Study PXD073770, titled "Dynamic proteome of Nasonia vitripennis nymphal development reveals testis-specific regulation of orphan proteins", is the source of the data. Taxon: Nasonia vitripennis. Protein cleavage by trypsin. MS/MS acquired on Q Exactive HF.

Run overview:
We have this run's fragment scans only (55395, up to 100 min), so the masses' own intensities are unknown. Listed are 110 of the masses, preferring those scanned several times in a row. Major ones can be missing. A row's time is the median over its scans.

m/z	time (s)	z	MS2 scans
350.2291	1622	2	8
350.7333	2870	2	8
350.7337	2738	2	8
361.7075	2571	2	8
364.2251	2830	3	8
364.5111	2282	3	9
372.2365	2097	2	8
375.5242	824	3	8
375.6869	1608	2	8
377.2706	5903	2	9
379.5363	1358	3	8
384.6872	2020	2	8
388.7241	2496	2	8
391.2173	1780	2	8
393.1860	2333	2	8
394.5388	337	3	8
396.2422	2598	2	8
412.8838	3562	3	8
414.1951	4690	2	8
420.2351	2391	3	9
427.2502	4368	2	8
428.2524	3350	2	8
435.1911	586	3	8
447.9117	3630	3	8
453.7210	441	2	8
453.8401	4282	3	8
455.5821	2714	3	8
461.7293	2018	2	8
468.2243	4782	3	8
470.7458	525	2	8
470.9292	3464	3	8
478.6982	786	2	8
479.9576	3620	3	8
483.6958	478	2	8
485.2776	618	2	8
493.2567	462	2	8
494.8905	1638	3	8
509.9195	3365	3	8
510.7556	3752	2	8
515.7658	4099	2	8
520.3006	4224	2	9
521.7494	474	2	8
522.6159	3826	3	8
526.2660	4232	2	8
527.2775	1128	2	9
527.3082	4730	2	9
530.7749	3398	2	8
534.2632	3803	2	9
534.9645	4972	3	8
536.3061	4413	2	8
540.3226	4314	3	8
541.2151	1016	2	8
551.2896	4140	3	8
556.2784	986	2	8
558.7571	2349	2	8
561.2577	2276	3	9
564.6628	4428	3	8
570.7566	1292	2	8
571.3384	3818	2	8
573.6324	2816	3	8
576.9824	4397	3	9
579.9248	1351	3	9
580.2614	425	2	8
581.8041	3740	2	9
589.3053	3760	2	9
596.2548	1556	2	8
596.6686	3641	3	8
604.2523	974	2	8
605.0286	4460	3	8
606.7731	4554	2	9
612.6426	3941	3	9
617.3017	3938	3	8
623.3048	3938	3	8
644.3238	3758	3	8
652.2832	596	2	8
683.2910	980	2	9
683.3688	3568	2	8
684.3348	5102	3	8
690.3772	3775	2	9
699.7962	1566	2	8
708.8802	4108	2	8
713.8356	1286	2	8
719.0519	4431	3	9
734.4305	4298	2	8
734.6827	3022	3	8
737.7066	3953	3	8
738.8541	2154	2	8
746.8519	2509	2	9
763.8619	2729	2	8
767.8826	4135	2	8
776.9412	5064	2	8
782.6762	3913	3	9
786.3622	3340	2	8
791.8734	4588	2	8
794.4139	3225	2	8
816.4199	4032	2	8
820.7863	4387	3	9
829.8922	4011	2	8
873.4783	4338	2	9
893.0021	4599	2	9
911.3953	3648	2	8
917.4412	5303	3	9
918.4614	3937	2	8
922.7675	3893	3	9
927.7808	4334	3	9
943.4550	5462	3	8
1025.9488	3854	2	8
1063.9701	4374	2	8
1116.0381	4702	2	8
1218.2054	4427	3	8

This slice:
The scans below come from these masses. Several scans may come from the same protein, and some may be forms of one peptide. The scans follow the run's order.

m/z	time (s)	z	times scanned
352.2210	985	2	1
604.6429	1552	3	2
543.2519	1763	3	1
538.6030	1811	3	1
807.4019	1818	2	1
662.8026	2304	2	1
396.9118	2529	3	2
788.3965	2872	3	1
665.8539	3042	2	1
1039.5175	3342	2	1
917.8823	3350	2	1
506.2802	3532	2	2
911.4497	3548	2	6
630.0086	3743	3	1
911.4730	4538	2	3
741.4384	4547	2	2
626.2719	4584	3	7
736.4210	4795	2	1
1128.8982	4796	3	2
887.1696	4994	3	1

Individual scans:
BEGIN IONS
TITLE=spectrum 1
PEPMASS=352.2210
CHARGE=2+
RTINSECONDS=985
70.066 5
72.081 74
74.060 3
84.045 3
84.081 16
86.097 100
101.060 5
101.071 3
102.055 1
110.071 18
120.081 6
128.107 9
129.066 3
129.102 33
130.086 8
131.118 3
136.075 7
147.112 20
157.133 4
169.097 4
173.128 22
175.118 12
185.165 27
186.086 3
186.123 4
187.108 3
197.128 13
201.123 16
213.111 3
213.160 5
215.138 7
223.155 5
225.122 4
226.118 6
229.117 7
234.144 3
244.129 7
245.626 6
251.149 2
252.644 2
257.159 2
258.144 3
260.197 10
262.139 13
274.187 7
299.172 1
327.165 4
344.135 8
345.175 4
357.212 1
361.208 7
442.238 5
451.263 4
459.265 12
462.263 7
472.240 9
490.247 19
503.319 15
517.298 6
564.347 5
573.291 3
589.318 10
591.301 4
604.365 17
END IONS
Peptide matches:
- VTGSVIK - 99%
Assigned peaks:
72.081: imm. V
74.060: imm. T
84.081: imm. K-17
86.097: imm. L/I
129.102: y1-18
130.086: y1-17
147.112: y1
169.097: internal SV-18
173.128: a2
185.165: internal VI-28
187.108: internal SV
201.123: b2
213.160: internal VI
215.138: y4-17(2+)
226.118: internal GSV-18
244.129: internal GSV
258.144: b3
260.197: y2
327.165: b4-18
345.175: b4
357.212: internal GSVI
503.319: y5
604.365: y6

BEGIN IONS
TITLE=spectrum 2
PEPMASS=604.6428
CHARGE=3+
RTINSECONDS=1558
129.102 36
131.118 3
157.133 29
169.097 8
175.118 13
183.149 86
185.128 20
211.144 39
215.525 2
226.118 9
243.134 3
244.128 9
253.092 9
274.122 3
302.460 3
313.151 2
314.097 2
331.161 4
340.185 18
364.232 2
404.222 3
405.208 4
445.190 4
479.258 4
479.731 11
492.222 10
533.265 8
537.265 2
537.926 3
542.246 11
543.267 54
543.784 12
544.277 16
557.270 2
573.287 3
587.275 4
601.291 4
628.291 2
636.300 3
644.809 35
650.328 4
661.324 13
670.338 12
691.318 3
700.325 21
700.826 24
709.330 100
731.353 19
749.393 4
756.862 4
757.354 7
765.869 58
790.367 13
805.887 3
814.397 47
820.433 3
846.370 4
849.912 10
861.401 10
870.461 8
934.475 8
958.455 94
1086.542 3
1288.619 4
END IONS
Peptide matches:
- IAPLESDKPAEQQTER - 99%
Assigned peaks:
157.133: a2
169.097: internal AP
175.118: y1
183.149: internal PL-28
185.128: b2
211.144: internal PL
243.134: internal LE
244.128: internal DK
331.161: y5(2+)
340.185: internal PLE
405.208: y3
445.190: internal LESD
479.731: y8(2+)
533.265: y4
542.246: internal PLESD
543.267: y14(3+)
543.784: y9(2+)
601.291: y10(2+)
636.300: y11-17(2+)
644.809: y11(2+)
661.324: y5
670.338: internal PLESDK
700.325: y12-18(2+)
700.826: y12-18(2+) iso1
709.330: y12(2+)
756.862: y13-18(2+)
757.354: y13-17(2+)
765.869: y13(2+)
790.367: y6
805.887: y14-17(2+)
814.397: y14(2+)
849.912: y15(2+)
861.401: y7
934.475: b9-17
958.455: y8
1086.542: y9
1288.619: y11
Probable second peptide in the scan: IC[+57.0215]NAVM[+15.9949]VTQR [z=2] - b2 274.122, y3 404.222, y5 650.328, y6 749.393, y7 820.433

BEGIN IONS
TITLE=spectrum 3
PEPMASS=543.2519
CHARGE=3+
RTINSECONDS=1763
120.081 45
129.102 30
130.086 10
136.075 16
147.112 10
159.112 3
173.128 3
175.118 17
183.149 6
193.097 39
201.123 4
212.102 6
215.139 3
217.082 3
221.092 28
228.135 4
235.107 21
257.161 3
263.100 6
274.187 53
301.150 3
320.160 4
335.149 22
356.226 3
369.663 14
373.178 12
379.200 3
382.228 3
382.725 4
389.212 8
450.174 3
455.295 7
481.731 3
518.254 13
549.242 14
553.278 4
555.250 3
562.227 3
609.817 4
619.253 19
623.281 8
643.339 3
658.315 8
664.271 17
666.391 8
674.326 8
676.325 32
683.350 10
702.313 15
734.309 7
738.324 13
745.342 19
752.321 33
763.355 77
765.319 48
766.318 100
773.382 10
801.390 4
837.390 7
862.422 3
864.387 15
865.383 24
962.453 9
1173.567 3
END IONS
Peptide matches:
- M[+15.9949]REEGFVSGTEDVR - 99%
Assigned peaks:
120.081: imm. F
175.118: y1
257.161: y2-17
274.187: y2
301.150: y5-18(2+)
373.178: y7-18(2+)
389.212: y3
518.254: y4
555.250: b5-64
562.227: b4
619.253: b5
658.315: y6-18
676.325: y6
702.313: b6-64
738.324: a6
745.342: y7-18
763.355: y7
766.318: b6
801.390: b7-64
837.390: a7
862.422: y8
865.383: b7
Probable second peptide in the scan: GYVTDVDC[+57.0215]R [z=2] - b2 221.092, b3 320.160, y2 335.149, y3 450.174, y4 549.242, y5 664.271, y6 765.319, y7 864.387

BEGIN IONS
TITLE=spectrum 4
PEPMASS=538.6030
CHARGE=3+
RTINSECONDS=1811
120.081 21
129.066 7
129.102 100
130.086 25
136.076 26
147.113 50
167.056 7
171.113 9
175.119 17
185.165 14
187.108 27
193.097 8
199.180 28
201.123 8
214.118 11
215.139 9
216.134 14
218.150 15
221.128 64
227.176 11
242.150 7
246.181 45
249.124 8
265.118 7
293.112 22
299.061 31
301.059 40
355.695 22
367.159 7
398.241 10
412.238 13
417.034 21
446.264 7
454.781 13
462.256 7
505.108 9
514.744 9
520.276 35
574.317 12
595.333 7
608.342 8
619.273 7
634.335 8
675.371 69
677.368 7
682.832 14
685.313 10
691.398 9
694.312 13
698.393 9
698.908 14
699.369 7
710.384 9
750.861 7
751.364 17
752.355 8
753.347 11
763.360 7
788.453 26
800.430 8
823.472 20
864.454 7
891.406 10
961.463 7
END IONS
Peptide matches:
- ILEVMHQEASNTNK - 90%
Assigned peaks:
129.102: y1-18
130.086: y1-17
147.113: y1
199.180: a2
227.176: b2
514.744: y9(2+)
685.313: y12-18(2+)
694.312: y12(2+)
750.861: y13(2+)
763.360: y7
891.406: y8
Probable second peptide in the scan: SKKPGPDIITQEVAK [z=3] - b2 216.134, y2 218.150, y4 446.264, y5 574.317, y6 675.371, b7 710.384, y7 788.453, b8 823.472

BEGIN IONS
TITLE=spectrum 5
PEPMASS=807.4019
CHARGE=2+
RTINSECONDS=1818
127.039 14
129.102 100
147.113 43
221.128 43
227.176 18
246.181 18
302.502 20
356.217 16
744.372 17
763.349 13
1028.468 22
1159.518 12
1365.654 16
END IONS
The same neutral mass as scan 4, at another charge and at about the same time. Shared peaks include scan 4's b2, y1 and y7.
Peptide matches:
- ILEVMHQEASNTNK - 90%
Assigned peaks:
129.102: y1-18
147.113: y1
227.176: b2
356.217: b3
763.349: y7
1028.468: y9
1159.518: y10

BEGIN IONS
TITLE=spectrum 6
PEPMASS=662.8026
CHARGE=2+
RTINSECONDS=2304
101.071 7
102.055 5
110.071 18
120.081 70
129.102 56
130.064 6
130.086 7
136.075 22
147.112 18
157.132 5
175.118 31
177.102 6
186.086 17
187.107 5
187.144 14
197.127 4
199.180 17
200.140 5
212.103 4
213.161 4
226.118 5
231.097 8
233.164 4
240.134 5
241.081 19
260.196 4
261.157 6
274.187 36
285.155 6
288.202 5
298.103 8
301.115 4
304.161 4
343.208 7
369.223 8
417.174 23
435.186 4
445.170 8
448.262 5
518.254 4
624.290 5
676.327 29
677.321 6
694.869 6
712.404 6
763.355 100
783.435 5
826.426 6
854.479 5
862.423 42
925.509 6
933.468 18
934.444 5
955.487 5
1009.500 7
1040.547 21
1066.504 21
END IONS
Relative to scan 3, the neutral mass is about 303.14 Da lighter. Recurring here: scan 3's y1, y2, y4, y6, y7 and y8.
Peptide matches:
- EEGFVSGTEDVR - 99%
Assigned peaks:
102.055: a1
120.081: imm. F
175.118: y1
187.107: internal VS
231.097: a2
241.081: b2-18
274.187: y2
298.103: b3-18
445.170: b4-18
518.254: y4
676.327: y6
763.355: y7
862.423: y8
1009.500: y9
1066.504: y10

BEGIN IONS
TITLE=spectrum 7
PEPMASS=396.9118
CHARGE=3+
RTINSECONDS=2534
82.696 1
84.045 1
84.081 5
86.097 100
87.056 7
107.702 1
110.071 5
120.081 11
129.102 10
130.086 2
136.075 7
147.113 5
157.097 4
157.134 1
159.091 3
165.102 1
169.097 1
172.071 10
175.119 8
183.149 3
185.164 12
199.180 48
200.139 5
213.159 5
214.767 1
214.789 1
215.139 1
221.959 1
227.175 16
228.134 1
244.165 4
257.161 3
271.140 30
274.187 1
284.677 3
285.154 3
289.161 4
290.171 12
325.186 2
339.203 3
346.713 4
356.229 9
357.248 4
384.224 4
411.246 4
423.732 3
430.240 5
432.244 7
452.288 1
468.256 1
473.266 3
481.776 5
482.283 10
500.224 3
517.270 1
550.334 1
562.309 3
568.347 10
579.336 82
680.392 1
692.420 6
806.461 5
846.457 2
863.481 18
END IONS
Peptide matches:
- ILVGNLPAHVR - 99%
Assigned peaks:
86.097: imm. L/I
87.056: imm. N
110.071: imm. H
129.102: internal VG-28
157.097: internal VG
169.097: internal PA
172.071: internal GN
175.119: y1
185.164: internal LV-28
199.180: a2
200.139: internal NL-28
213.159: internal LV
227.175: b2
228.134: internal NL
257.161: y2-17
271.140: internal VGN
274.187: y2
285.154: internal GNL
290.171: y5(2+)
325.186: internal NLP
346.713: y6(2+)
384.224: internal LVGN
411.246: y3
423.732: y8-17(2+)
432.244: y8(2+)
473.266: y9-17(2+)
481.776: y9(2+)
482.283: y4
562.309: y5-17
579.336: y5
692.420: y6
806.461: y7
846.457: y8-17
863.481: y8

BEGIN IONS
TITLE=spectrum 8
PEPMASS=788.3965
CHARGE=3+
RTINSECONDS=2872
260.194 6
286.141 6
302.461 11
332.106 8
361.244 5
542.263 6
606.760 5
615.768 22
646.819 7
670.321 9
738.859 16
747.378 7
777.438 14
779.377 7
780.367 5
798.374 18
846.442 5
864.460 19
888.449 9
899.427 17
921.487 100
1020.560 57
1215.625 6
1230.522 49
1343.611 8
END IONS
Peptide matches:
- ERQQQQTTDDIVGSSSEITLK - 99%
Assigned peaks:
260.194: y2
332.106: internal TDD
361.244: y3
542.263: b4
606.760: b10-18(2+)
615.768: b10(2+)
670.321: b5
777.438: y7
780.367: b6-18
798.374: b6
846.442: y8-18
864.460: y8
899.427: b7
921.487: y9
1020.560: y10
1230.522: b10
1343.611: b11

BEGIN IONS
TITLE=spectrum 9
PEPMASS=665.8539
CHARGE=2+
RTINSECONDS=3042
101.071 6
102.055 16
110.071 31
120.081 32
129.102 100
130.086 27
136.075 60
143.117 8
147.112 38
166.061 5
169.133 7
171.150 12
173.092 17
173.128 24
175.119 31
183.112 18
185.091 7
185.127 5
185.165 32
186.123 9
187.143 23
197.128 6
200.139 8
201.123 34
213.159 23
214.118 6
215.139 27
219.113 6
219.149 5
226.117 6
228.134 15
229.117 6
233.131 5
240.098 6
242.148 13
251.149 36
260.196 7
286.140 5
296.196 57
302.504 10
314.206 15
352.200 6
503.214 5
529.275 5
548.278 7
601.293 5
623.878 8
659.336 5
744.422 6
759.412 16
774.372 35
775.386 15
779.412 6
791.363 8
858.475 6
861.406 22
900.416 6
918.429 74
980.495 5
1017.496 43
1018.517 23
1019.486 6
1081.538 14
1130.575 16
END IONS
Peptide matches:
- VTIVGSPESQWK - 99%
Assigned peaks:
101.071: imm. Q
102.055: imm. E
129.102: y1-18
130.086: y1-17
147.112: y1
173.128: a2
183.112: b2-18
201.123: b2
296.196: b3-18
314.206: b3
548.278: y4
774.372: y6
861.406: y7
900.416: y8-18
918.429: y8
980.495: b10-18
1017.496: y9
1130.575: y10

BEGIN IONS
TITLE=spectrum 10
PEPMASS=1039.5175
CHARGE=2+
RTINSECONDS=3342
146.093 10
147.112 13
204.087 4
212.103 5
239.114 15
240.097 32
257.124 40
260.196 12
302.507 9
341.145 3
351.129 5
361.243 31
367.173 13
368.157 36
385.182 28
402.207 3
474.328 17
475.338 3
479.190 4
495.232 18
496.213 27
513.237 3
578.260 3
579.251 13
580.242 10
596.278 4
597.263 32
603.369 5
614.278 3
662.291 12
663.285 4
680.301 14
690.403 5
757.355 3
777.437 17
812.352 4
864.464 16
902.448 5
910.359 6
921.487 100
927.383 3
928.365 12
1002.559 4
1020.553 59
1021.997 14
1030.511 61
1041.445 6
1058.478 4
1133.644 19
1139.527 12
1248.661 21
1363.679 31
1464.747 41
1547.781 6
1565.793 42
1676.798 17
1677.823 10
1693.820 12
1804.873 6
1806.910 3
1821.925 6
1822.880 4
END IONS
Compared with scan 8, the neutral mass is about 285.15 Da lighter. Recurring here: that scan's y2, y3, y7, y8, y9 and y10. Shifted by that mass: scan 8's b4 to 257.124 (b2 here), b5 to 385.182 (b3 here), b6 to 513.237 (b4 here), b7 to 614.278 (b5 here), b11 to 1058.478 (b9 here).
Peptide matches:
- QQQQTTDDIVGSSSEITLK - 99%
Assigned peaks:
147.112: y1
239.114: b2-18
240.097: b2-17
257.124: b2
260.196: y2
361.243: y3
367.173: b3-18
368.157: b3-17
385.182: b3
474.328: y4
495.232: b4-18
496.213: b4-17
513.237: b4
596.278: b5-18
597.263: b5-17
603.369: y5
614.278: b5
690.403: y6
777.437: y7
812.352: b7-18
864.464: y8
902.448: y17-18(2+)
921.487: y9
927.383: b8-18
928.365: b8-17
1002.559: y10-18
1020.553: y10
1030.511: precursor-18(2+)
1041.445: b9-17
1058.478: b9
1133.644: y11
1139.527: b10-18
1248.661: y12
1363.679: y13
1464.747: y14
1547.781: y15-18
1565.793: y15
1676.798: y16-17
1693.820: y16
1804.873: y17-17
1821.925: y17

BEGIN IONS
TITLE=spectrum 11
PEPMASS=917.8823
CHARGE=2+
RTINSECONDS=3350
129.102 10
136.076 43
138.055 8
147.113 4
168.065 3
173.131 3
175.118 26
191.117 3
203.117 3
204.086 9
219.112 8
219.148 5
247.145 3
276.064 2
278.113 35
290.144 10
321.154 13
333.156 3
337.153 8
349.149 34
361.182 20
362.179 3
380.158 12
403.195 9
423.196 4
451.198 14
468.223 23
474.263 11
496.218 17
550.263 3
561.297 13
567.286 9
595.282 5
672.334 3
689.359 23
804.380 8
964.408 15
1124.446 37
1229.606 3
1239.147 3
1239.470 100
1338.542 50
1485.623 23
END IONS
Peptide matches:
- GGYAFVDC[+57.0215]C[+57.0215]DQSIADR at M+1 - 99%
Assigned peaks:
136.076: imm. Y
175.118: y1
191.117: internal AF-28
219.112: internal AF
219.148: internal FV-28
247.145: internal FV
276.064: internal DC[+57.0215]
278.113: b3
290.144: y2
321.154: a4
349.149: b4
361.182: y3
468.223: a5
474.263: y4
496.218: b5
561.297: y5
595.282: b6
672.334: y6-17
689.359: y6
804.380: y7
964.408: y8
1124.446: y9
1239.470: y10
1338.542: y11
1485.623: y12

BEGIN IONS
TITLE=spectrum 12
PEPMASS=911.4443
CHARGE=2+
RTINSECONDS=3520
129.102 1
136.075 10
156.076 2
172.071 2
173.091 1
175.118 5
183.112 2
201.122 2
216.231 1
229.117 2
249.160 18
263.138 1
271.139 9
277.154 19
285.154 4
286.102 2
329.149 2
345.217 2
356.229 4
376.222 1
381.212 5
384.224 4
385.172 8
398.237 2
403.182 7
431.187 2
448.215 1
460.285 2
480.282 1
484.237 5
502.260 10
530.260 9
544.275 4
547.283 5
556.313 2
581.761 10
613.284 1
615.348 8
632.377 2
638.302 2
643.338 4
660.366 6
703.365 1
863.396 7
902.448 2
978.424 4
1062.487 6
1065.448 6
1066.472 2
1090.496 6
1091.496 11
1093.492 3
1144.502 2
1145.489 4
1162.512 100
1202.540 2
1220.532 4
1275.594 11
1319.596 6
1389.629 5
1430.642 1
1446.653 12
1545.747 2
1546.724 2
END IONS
Peptide matches:
- LYVGNLPSDC[+57.0215]NEATLR - 99%
Assigned peaks:
136.075: imm. Y
172.071: internal GN
173.091: internal AT
175.118: y1
249.160: a2
263.138: internal YV
271.139: internal VGN
277.154: b2
285.154: internal GNL
376.222: b3
384.224: internal VGNL
460.285: y4
530.260: b5-17
547.283: b5
581.761: y10(2+)
638.302: y11(2+)
643.338: b6-17
660.366: b6
703.365: y6
863.396: y7
902.448: precursor-18(2+)
978.424: y8
1065.448: y9
1144.502: y10-18
1145.489: y10-17
1162.512: y10
1275.594: y11
1389.629: y12
1446.653: y13
1545.747: y14

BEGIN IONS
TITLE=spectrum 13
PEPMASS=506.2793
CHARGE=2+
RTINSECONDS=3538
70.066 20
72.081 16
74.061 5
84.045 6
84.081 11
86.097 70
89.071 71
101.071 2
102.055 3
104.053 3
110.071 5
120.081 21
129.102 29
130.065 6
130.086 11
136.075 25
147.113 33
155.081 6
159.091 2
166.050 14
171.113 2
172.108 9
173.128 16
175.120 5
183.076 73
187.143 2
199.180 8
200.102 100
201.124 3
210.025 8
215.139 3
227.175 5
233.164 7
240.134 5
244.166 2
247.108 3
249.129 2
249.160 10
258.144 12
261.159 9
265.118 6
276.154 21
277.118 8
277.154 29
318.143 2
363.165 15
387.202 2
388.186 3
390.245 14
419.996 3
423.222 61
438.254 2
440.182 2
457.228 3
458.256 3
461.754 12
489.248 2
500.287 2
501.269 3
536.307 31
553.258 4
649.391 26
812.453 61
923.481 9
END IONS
Peptide matches:
- AQYLIFEK - 99%
Assigned peaks:
84.045: imm. E-18
84.081: imm. K-17
86.097: imm. L/I
101.071: imm. Q
102.055: imm. E
120.081: imm. F
129.102: y1-18
130.086: y1-17
136.075: imm. Y
147.113: y1
172.108: a2
183.076: b2-17
199.180: internal LI-28
200.102: b2
227.175: internal LI
233.164: internal IF-28
249.160: internal YL-28
258.144: y2-18
261.159: internal IF
276.154: y2
277.118: internal FE
277.154: internal YL
363.165: b3
423.222: y3
461.754: y7-18(2+)
536.307: y4
649.391: y5
812.453: y6
923.481: y7-17

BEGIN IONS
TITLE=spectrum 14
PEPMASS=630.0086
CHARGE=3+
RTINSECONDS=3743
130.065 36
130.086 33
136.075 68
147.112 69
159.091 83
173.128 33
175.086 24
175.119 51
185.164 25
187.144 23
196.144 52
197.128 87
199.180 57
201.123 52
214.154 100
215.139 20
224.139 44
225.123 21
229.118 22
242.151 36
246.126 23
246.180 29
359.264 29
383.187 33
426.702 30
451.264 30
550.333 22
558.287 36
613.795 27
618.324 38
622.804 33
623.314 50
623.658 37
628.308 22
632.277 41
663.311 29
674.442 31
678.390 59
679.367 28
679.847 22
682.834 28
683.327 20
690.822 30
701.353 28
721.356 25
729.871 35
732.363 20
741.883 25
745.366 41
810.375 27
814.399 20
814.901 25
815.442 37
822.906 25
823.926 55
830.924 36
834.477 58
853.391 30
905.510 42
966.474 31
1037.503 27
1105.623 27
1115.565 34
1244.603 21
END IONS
Peptide matches:
- QLFQEHSLAC[+57.0215]TTILVK - 90%
Assigned peaks:
130.086: y1-17
147.112: y1
214.154: a2
224.139: b2-18
225.123: b2-17
242.151: b2
246.180: y2
359.264: y3
383.187: b6-18(2+)
426.702: b7-18(2+)
628.308: b5-18
674.442: y6
741.883: y13-17(2+)
823.926: y14(2+)
834.477: y7
905.510: y8
966.474: b8-17
1037.503: b9-17
1105.623: y10

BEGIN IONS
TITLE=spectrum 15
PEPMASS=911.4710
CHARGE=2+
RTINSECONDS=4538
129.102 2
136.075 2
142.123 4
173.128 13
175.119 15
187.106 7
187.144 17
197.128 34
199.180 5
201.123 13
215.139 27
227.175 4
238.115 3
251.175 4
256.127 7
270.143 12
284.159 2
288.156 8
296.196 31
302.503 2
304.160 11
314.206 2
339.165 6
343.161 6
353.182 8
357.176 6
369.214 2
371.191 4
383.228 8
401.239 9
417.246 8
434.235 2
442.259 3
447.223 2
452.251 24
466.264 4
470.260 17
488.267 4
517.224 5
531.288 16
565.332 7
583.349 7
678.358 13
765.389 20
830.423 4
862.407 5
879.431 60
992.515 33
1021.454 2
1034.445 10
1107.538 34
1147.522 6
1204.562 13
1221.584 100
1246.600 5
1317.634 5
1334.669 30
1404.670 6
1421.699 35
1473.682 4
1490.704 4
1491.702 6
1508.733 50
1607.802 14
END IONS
Peptide matches:
- ITVSSINDINSFNLER - 99%
Assigned peaks:
173.128: internal TV-28
175.119: y1
187.106: internal VS
187.144: a2
197.128: b2-18
201.123: internal TV
215.139: b2
270.143: internal TVS-18
288.156: internal TVS
296.196: b3-18
304.160: y2
314.206: b3
339.165: internal NLE-18
343.161: internal IND
357.176: internal NLE
383.228: b4-18
401.239: b4
417.246: y3
470.260: b5-18
488.267: b5
531.288: y4
583.349: b6-18
678.358: y5
765.389: y6
830.423: b8
862.407: y7-17
879.431: y7
992.515: y8
1107.538: y9
1204.562: y10-17
1221.584: y10
1317.634: y11-17
1334.669: y11
1404.670: y12-17
1421.699: y12
1491.702: y13-17
1508.733: y13
1607.802: y14

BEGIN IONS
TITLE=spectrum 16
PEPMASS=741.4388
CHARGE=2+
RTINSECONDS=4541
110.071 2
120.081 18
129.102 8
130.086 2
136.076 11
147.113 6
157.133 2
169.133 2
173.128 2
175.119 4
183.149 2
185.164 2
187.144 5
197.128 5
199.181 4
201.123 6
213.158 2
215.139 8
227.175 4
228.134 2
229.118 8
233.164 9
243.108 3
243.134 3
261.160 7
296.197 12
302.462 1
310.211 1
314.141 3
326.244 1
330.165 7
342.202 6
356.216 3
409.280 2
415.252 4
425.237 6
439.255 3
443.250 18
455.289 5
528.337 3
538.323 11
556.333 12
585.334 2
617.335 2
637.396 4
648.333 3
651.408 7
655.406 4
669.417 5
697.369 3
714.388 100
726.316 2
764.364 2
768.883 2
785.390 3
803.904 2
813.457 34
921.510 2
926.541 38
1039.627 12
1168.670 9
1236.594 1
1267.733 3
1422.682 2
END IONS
Peptide matches:
- LTVEILVPSAQVGR - 99%
Assigned peaks:
173.128: internal TV-28
175.119: y1
185.164: internal LV-28
187.144: a2
197.128: b2-18
199.181: internal IL-28
201.123: internal TV
213.158: internal LV
215.139: b2
227.175: internal IL
228.134: internal QV
229.118: internal VE
243.134: internal EI
296.197: b3-18
310.211: internal LVP
326.244: internal ILV
330.165: internal TVE
342.202: internal VEI
356.216: internal EIL
415.252: a4
425.237: b4-18
443.250: b4
455.289: internal VEIL
528.337: a5
538.323: b5-18
556.333: b5
617.335: y6
651.408: b6-18
669.417: b6
697.369: y7-17
714.388: y7
813.457: y8
926.541: y9
1039.627: y10
1168.670: y11
1267.733: y12

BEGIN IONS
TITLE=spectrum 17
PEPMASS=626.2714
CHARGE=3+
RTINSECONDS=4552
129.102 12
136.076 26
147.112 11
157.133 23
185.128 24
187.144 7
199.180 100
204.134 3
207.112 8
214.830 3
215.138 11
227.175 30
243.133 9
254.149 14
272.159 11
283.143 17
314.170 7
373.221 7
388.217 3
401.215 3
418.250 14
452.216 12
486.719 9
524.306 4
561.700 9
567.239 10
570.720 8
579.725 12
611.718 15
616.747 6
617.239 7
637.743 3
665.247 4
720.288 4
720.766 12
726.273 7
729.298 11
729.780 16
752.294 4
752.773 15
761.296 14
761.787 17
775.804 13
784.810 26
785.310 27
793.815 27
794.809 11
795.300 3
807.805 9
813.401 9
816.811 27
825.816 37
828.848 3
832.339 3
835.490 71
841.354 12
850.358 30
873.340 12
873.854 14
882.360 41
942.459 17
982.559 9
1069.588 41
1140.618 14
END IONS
Peptide matches: no peptide assigned

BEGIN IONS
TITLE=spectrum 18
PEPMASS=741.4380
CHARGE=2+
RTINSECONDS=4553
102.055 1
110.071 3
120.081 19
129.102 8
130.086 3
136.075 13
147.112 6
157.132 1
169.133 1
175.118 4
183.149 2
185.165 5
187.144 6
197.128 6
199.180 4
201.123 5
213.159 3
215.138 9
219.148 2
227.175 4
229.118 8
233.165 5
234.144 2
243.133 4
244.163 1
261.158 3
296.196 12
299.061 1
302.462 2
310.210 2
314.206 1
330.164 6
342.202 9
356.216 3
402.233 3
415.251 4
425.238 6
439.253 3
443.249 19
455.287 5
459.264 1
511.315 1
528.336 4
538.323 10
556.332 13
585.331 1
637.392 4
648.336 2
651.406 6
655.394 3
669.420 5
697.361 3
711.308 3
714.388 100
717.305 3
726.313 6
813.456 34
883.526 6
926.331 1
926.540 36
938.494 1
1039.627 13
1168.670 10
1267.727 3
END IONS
Same precursor as scan 16 and at about the same time. The peaks in common include scan 16's b6, y1, y7, y8, y9, y10, y11 and y12.
Peptide matches:
- LTVEILVPSAQVGR - 99%
Assigned peaks:
102.055: imm. E
175.118: y1
185.165: internal LV-28
187.144: a2
197.128: b2-18
199.180: internal IL-28
201.123: internal TV
213.159: internal LV
215.138: b2
227.175: internal IL
229.118: internal VE
243.133: internal EI
296.196: b3-18
310.210: internal LVP
314.206: b3
330.164: internal TVE
342.202: internal VEI
356.216: internal EIL
425.238: b4-18
443.249: b4
455.287: internal VEIL
459.264: y4
511.315: y10-18(2+)
528.336: a5
538.323: b5-18
556.332: b5
651.406: b6-18
669.420: b6
697.361: y7-17
714.388: y7
813.456: y8
926.540: y9
1039.627: y10
1168.670: y11
1267.727: y12

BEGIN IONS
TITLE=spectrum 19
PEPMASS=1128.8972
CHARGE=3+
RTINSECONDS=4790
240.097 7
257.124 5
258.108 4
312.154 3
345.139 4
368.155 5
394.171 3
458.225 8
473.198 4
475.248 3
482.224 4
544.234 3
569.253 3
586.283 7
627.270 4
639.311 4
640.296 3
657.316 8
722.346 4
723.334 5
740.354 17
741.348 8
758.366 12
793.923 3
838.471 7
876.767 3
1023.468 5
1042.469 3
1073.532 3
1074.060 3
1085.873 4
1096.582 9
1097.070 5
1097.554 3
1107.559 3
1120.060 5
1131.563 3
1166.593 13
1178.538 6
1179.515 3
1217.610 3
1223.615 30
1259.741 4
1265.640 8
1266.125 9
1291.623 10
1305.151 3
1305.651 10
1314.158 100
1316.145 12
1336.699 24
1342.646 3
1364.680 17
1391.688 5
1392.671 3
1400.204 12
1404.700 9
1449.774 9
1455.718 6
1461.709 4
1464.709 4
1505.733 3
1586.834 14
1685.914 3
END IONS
Peptide matches:
- LSEQQATPPTADEETTVHIIGPFFSVQSAQR - 90%
Assigned peaks:
240.097: internal EQ-18
257.124: internal QQ
258.108: internal EQ
312.154: b3-18
345.139: internal SEQ
458.225: b4
473.198: internal SEQQ
482.224: internal PPTAD
569.253: b5-17
586.283: b5
639.311: b6-18
640.296: b6-17
657.316: b6
740.354: b7-18
741.348: b7-17
758.366: b7
793.923: y14(2+)
1073.532: y19(2+)
1166.593: y10
1223.615: y11
1265.640: y23(2+)
1305.151: y24-18(2+)
1305.651: b24(2+)
1314.158: y24(2+)
1336.699: y12
1364.680: y25(2+)
1391.688: y26-17(2+)
1400.204: y26(2+)
1449.774: y13
1455.718: y27-17(2+)
1586.834: y14
1685.914: y15

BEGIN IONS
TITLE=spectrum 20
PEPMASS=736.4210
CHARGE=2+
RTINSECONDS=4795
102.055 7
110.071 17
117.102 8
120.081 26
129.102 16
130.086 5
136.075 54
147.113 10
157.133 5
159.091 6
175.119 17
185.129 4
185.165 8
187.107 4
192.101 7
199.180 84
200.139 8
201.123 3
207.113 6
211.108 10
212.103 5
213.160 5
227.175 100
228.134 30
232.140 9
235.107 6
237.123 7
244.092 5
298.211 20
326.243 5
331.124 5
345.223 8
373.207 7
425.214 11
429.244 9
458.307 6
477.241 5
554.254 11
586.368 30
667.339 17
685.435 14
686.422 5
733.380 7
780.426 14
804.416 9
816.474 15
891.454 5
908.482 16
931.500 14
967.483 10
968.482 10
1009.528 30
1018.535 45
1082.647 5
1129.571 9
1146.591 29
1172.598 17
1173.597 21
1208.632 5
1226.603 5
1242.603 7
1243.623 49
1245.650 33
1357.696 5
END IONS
Peptide matches:
- ILVQSDMVGAIIGR - 99%
Assigned peaks:
157.133: internal AI-28
175.119: y1
185.129: internal AI
185.165: internal LV-28
199.180: a2
200.139: internal VQ-28
213.160: internal LV
227.175: b2
228.134: internal VQ
232.140: y2
326.243: b3
331.124: internal QSD
345.223: y3
458.307: y4
586.368: y6
685.435: y7
816.474: y8
931.500: y9
1018.535: y10
1129.571: y11-17
1146.591: y11
1245.650: y12
Probable second peptide in the scan: ILAYTQLLESYR [z=2] - b3 298.211, y3 425.214, y4 554.254, y5 667.339, y6 780.426, y7 908.482, y8 1009.528, y9 1172.598, y10 1243.623

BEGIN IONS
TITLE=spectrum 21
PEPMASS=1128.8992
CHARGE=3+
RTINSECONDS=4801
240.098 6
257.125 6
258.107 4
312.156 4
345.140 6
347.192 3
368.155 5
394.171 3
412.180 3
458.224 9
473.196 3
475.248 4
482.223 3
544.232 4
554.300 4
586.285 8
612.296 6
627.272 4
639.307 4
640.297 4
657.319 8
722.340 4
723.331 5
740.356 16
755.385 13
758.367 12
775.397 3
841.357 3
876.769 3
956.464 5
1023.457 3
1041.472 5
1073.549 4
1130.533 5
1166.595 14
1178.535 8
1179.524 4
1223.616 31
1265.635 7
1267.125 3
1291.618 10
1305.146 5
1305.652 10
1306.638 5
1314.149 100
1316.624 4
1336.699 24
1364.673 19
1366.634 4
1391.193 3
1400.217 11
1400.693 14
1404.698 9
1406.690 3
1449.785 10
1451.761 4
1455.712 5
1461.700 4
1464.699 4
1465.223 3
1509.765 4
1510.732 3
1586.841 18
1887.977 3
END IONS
Same precursor as scan 19 and at about the same time. Shared peaks include scan 19's y11, y12, y13, y14, y19(2+), y23(2+), y24(2+) and y25(2+).
Peptide matches:
- LSEQQATPPTADEETTVHIIGPFFSVQSAQR - 90%
Assigned peaks:
240.098: internal EQ-18
257.125: internal QQ
258.107: internal EQ
312.156: b3-18
345.140: internal SEQ
458.224: b4
473.196: internal SEQQ
482.223: internal PPTAD
586.285: b5
639.307: b6-18
640.297: b6-17
657.319: b6
740.356: b7-18
758.367: b7
1073.549: y19(2+)
1166.595: y10
1223.616: y11
1265.635: y23(2+)
1305.146: y24-18(2+)
1305.652: y24-18(2+) iso1
1314.149: y24(2+)
1336.699: y12
1364.673: y25(2+)
1391.193: y26-18(2+)
1449.785: y13
1455.712: y27-17(2+)
1586.841: y14

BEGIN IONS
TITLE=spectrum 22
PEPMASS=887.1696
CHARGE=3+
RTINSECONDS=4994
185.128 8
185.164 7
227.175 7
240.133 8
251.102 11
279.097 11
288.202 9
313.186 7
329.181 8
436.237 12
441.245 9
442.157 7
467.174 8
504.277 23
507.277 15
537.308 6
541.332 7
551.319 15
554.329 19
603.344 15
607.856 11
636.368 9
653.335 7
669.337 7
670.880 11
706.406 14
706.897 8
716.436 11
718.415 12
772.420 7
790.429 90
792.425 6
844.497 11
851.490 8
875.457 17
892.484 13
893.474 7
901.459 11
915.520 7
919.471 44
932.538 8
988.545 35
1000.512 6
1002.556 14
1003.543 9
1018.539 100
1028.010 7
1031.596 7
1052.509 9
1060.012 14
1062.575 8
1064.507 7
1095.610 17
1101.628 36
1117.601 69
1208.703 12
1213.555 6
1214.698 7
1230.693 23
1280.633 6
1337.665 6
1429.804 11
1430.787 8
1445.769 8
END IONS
Peptide matches:
- AIDKLNGYLLLGSALVVEPSVASTTK - 99%
Assigned peaks:
185.128: b2
227.175: internal LL
329.181: internal LGSA
436.237: y4
507.277: y5
541.332: b5
551.319: b10(2+)
607.856: b11(2+)
636.368: b12(2+)
670.880: b13-18(2+)
706.406: b14-18(2+)
706.897: b14-17(2+)
772.420: y8-18
790.429: y8
875.457: b8
901.459: y9-18
919.471: y9
988.545: b9
1000.512: y10-18
1018.539: y10
1101.628: b10
1117.601: y11
1214.698: b11
1230.693: y12
1429.804: b14
1445.769: y15
Probable second peptide in the scan: ALQQLPTVIADNGGYDSAQLVSELR [z=3] - y2 288.202, b3 313.186, b4 441.245, y4 504.277, b5 554.329, y5 603.344, b8 851.490, y8 915.520, y9 1002.556, y12 1337.665

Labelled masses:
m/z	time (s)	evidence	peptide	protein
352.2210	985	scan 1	VTGSVIK	RRM domain-containing protein (A0A7M7QIR9)
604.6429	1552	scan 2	IAPLESDKPAEQQTER	RRM domain-containing protein (A0A7M7QIR9)
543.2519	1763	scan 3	M[+15.9949]REEGFVSGTEDVR	RRM domain-containing protein (A0A7M7QIR9)
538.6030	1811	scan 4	ILEVMHQEASNTNK	RRM domain-containing protein (A0A7M7QIR9)
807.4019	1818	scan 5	ILEVMHQEASNTNK	RRM domain-containing protein (A0A7M7QIR9)
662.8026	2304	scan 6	EEGFVSGTEDVR	RRM domain-containing protein (A0A7M7QIR9)
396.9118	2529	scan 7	ILVGNLPAHVR	RRM domain-containing protein (A0A7M7QIR9)
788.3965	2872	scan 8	ERQQQQTTDDIVGSSSEITLK	RRM domain-containing protein (A0A7M7QIR9)
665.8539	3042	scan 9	VTIVGSPESQWK	RRM domain-containing protein (A0A7M7QIR9)
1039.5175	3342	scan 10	QQQQTTDDIVGSSSEITLK	RRM domain-containing protein (A0A7M7QIR9)
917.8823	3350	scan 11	GGYAFVDC[+57.0215]C[+57.0215]DQSIADR at M+1	RRM domain-containing protein (A0A7M7QIR9)
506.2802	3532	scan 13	AQYLIFEK	RRM domain-containing protein (A0A7M7QIR9)
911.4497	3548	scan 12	LYVGNLPSDC[+57.0215]NEATLR	RRM domain-containing protein (A0A7M7QIR9)
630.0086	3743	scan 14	QLFQEHSLAC[+57.0215]TTILVK	RRM domain-containing protein (A0A7M7QIR9)
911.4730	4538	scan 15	ITVSSINDINSFNLER	RRM domain-containing protein (A0A7M7QIR9)
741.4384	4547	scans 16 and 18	LTVEILVPSAQVGR	RRM domain-containing protein (A0A7M7QIR9)
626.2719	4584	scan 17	unknown	-
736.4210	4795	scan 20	ILVQSDMVGAIIGR	RRM domain-containing protein (A0A7M7QIR9)
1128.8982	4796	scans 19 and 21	LSEQQATPPTADEETTVHIIGPFFSVQSAQR	RRM domain-containing protein (A0A7M7QIR9)
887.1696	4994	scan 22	AIDKLNGYLLLGSALVVEPSVASTTK	RRM domain-containing protein (A0A7M7QIR9)

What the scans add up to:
- Scans 1, 2, 3, 4, 5, 6, 7, 8, 9, 10, 11, 12, 13, 14, 15, 16, 18, 19, 20, 21 and 22: 18 peptides of RRM domain-containing protein (A0A7M7QIR9). These scans cover residues 4-35, 37-78, 106-116, 211-224, 271-284, 330-350, 380-395, 520-535, 537-584 and 599-636 of its 722 residues.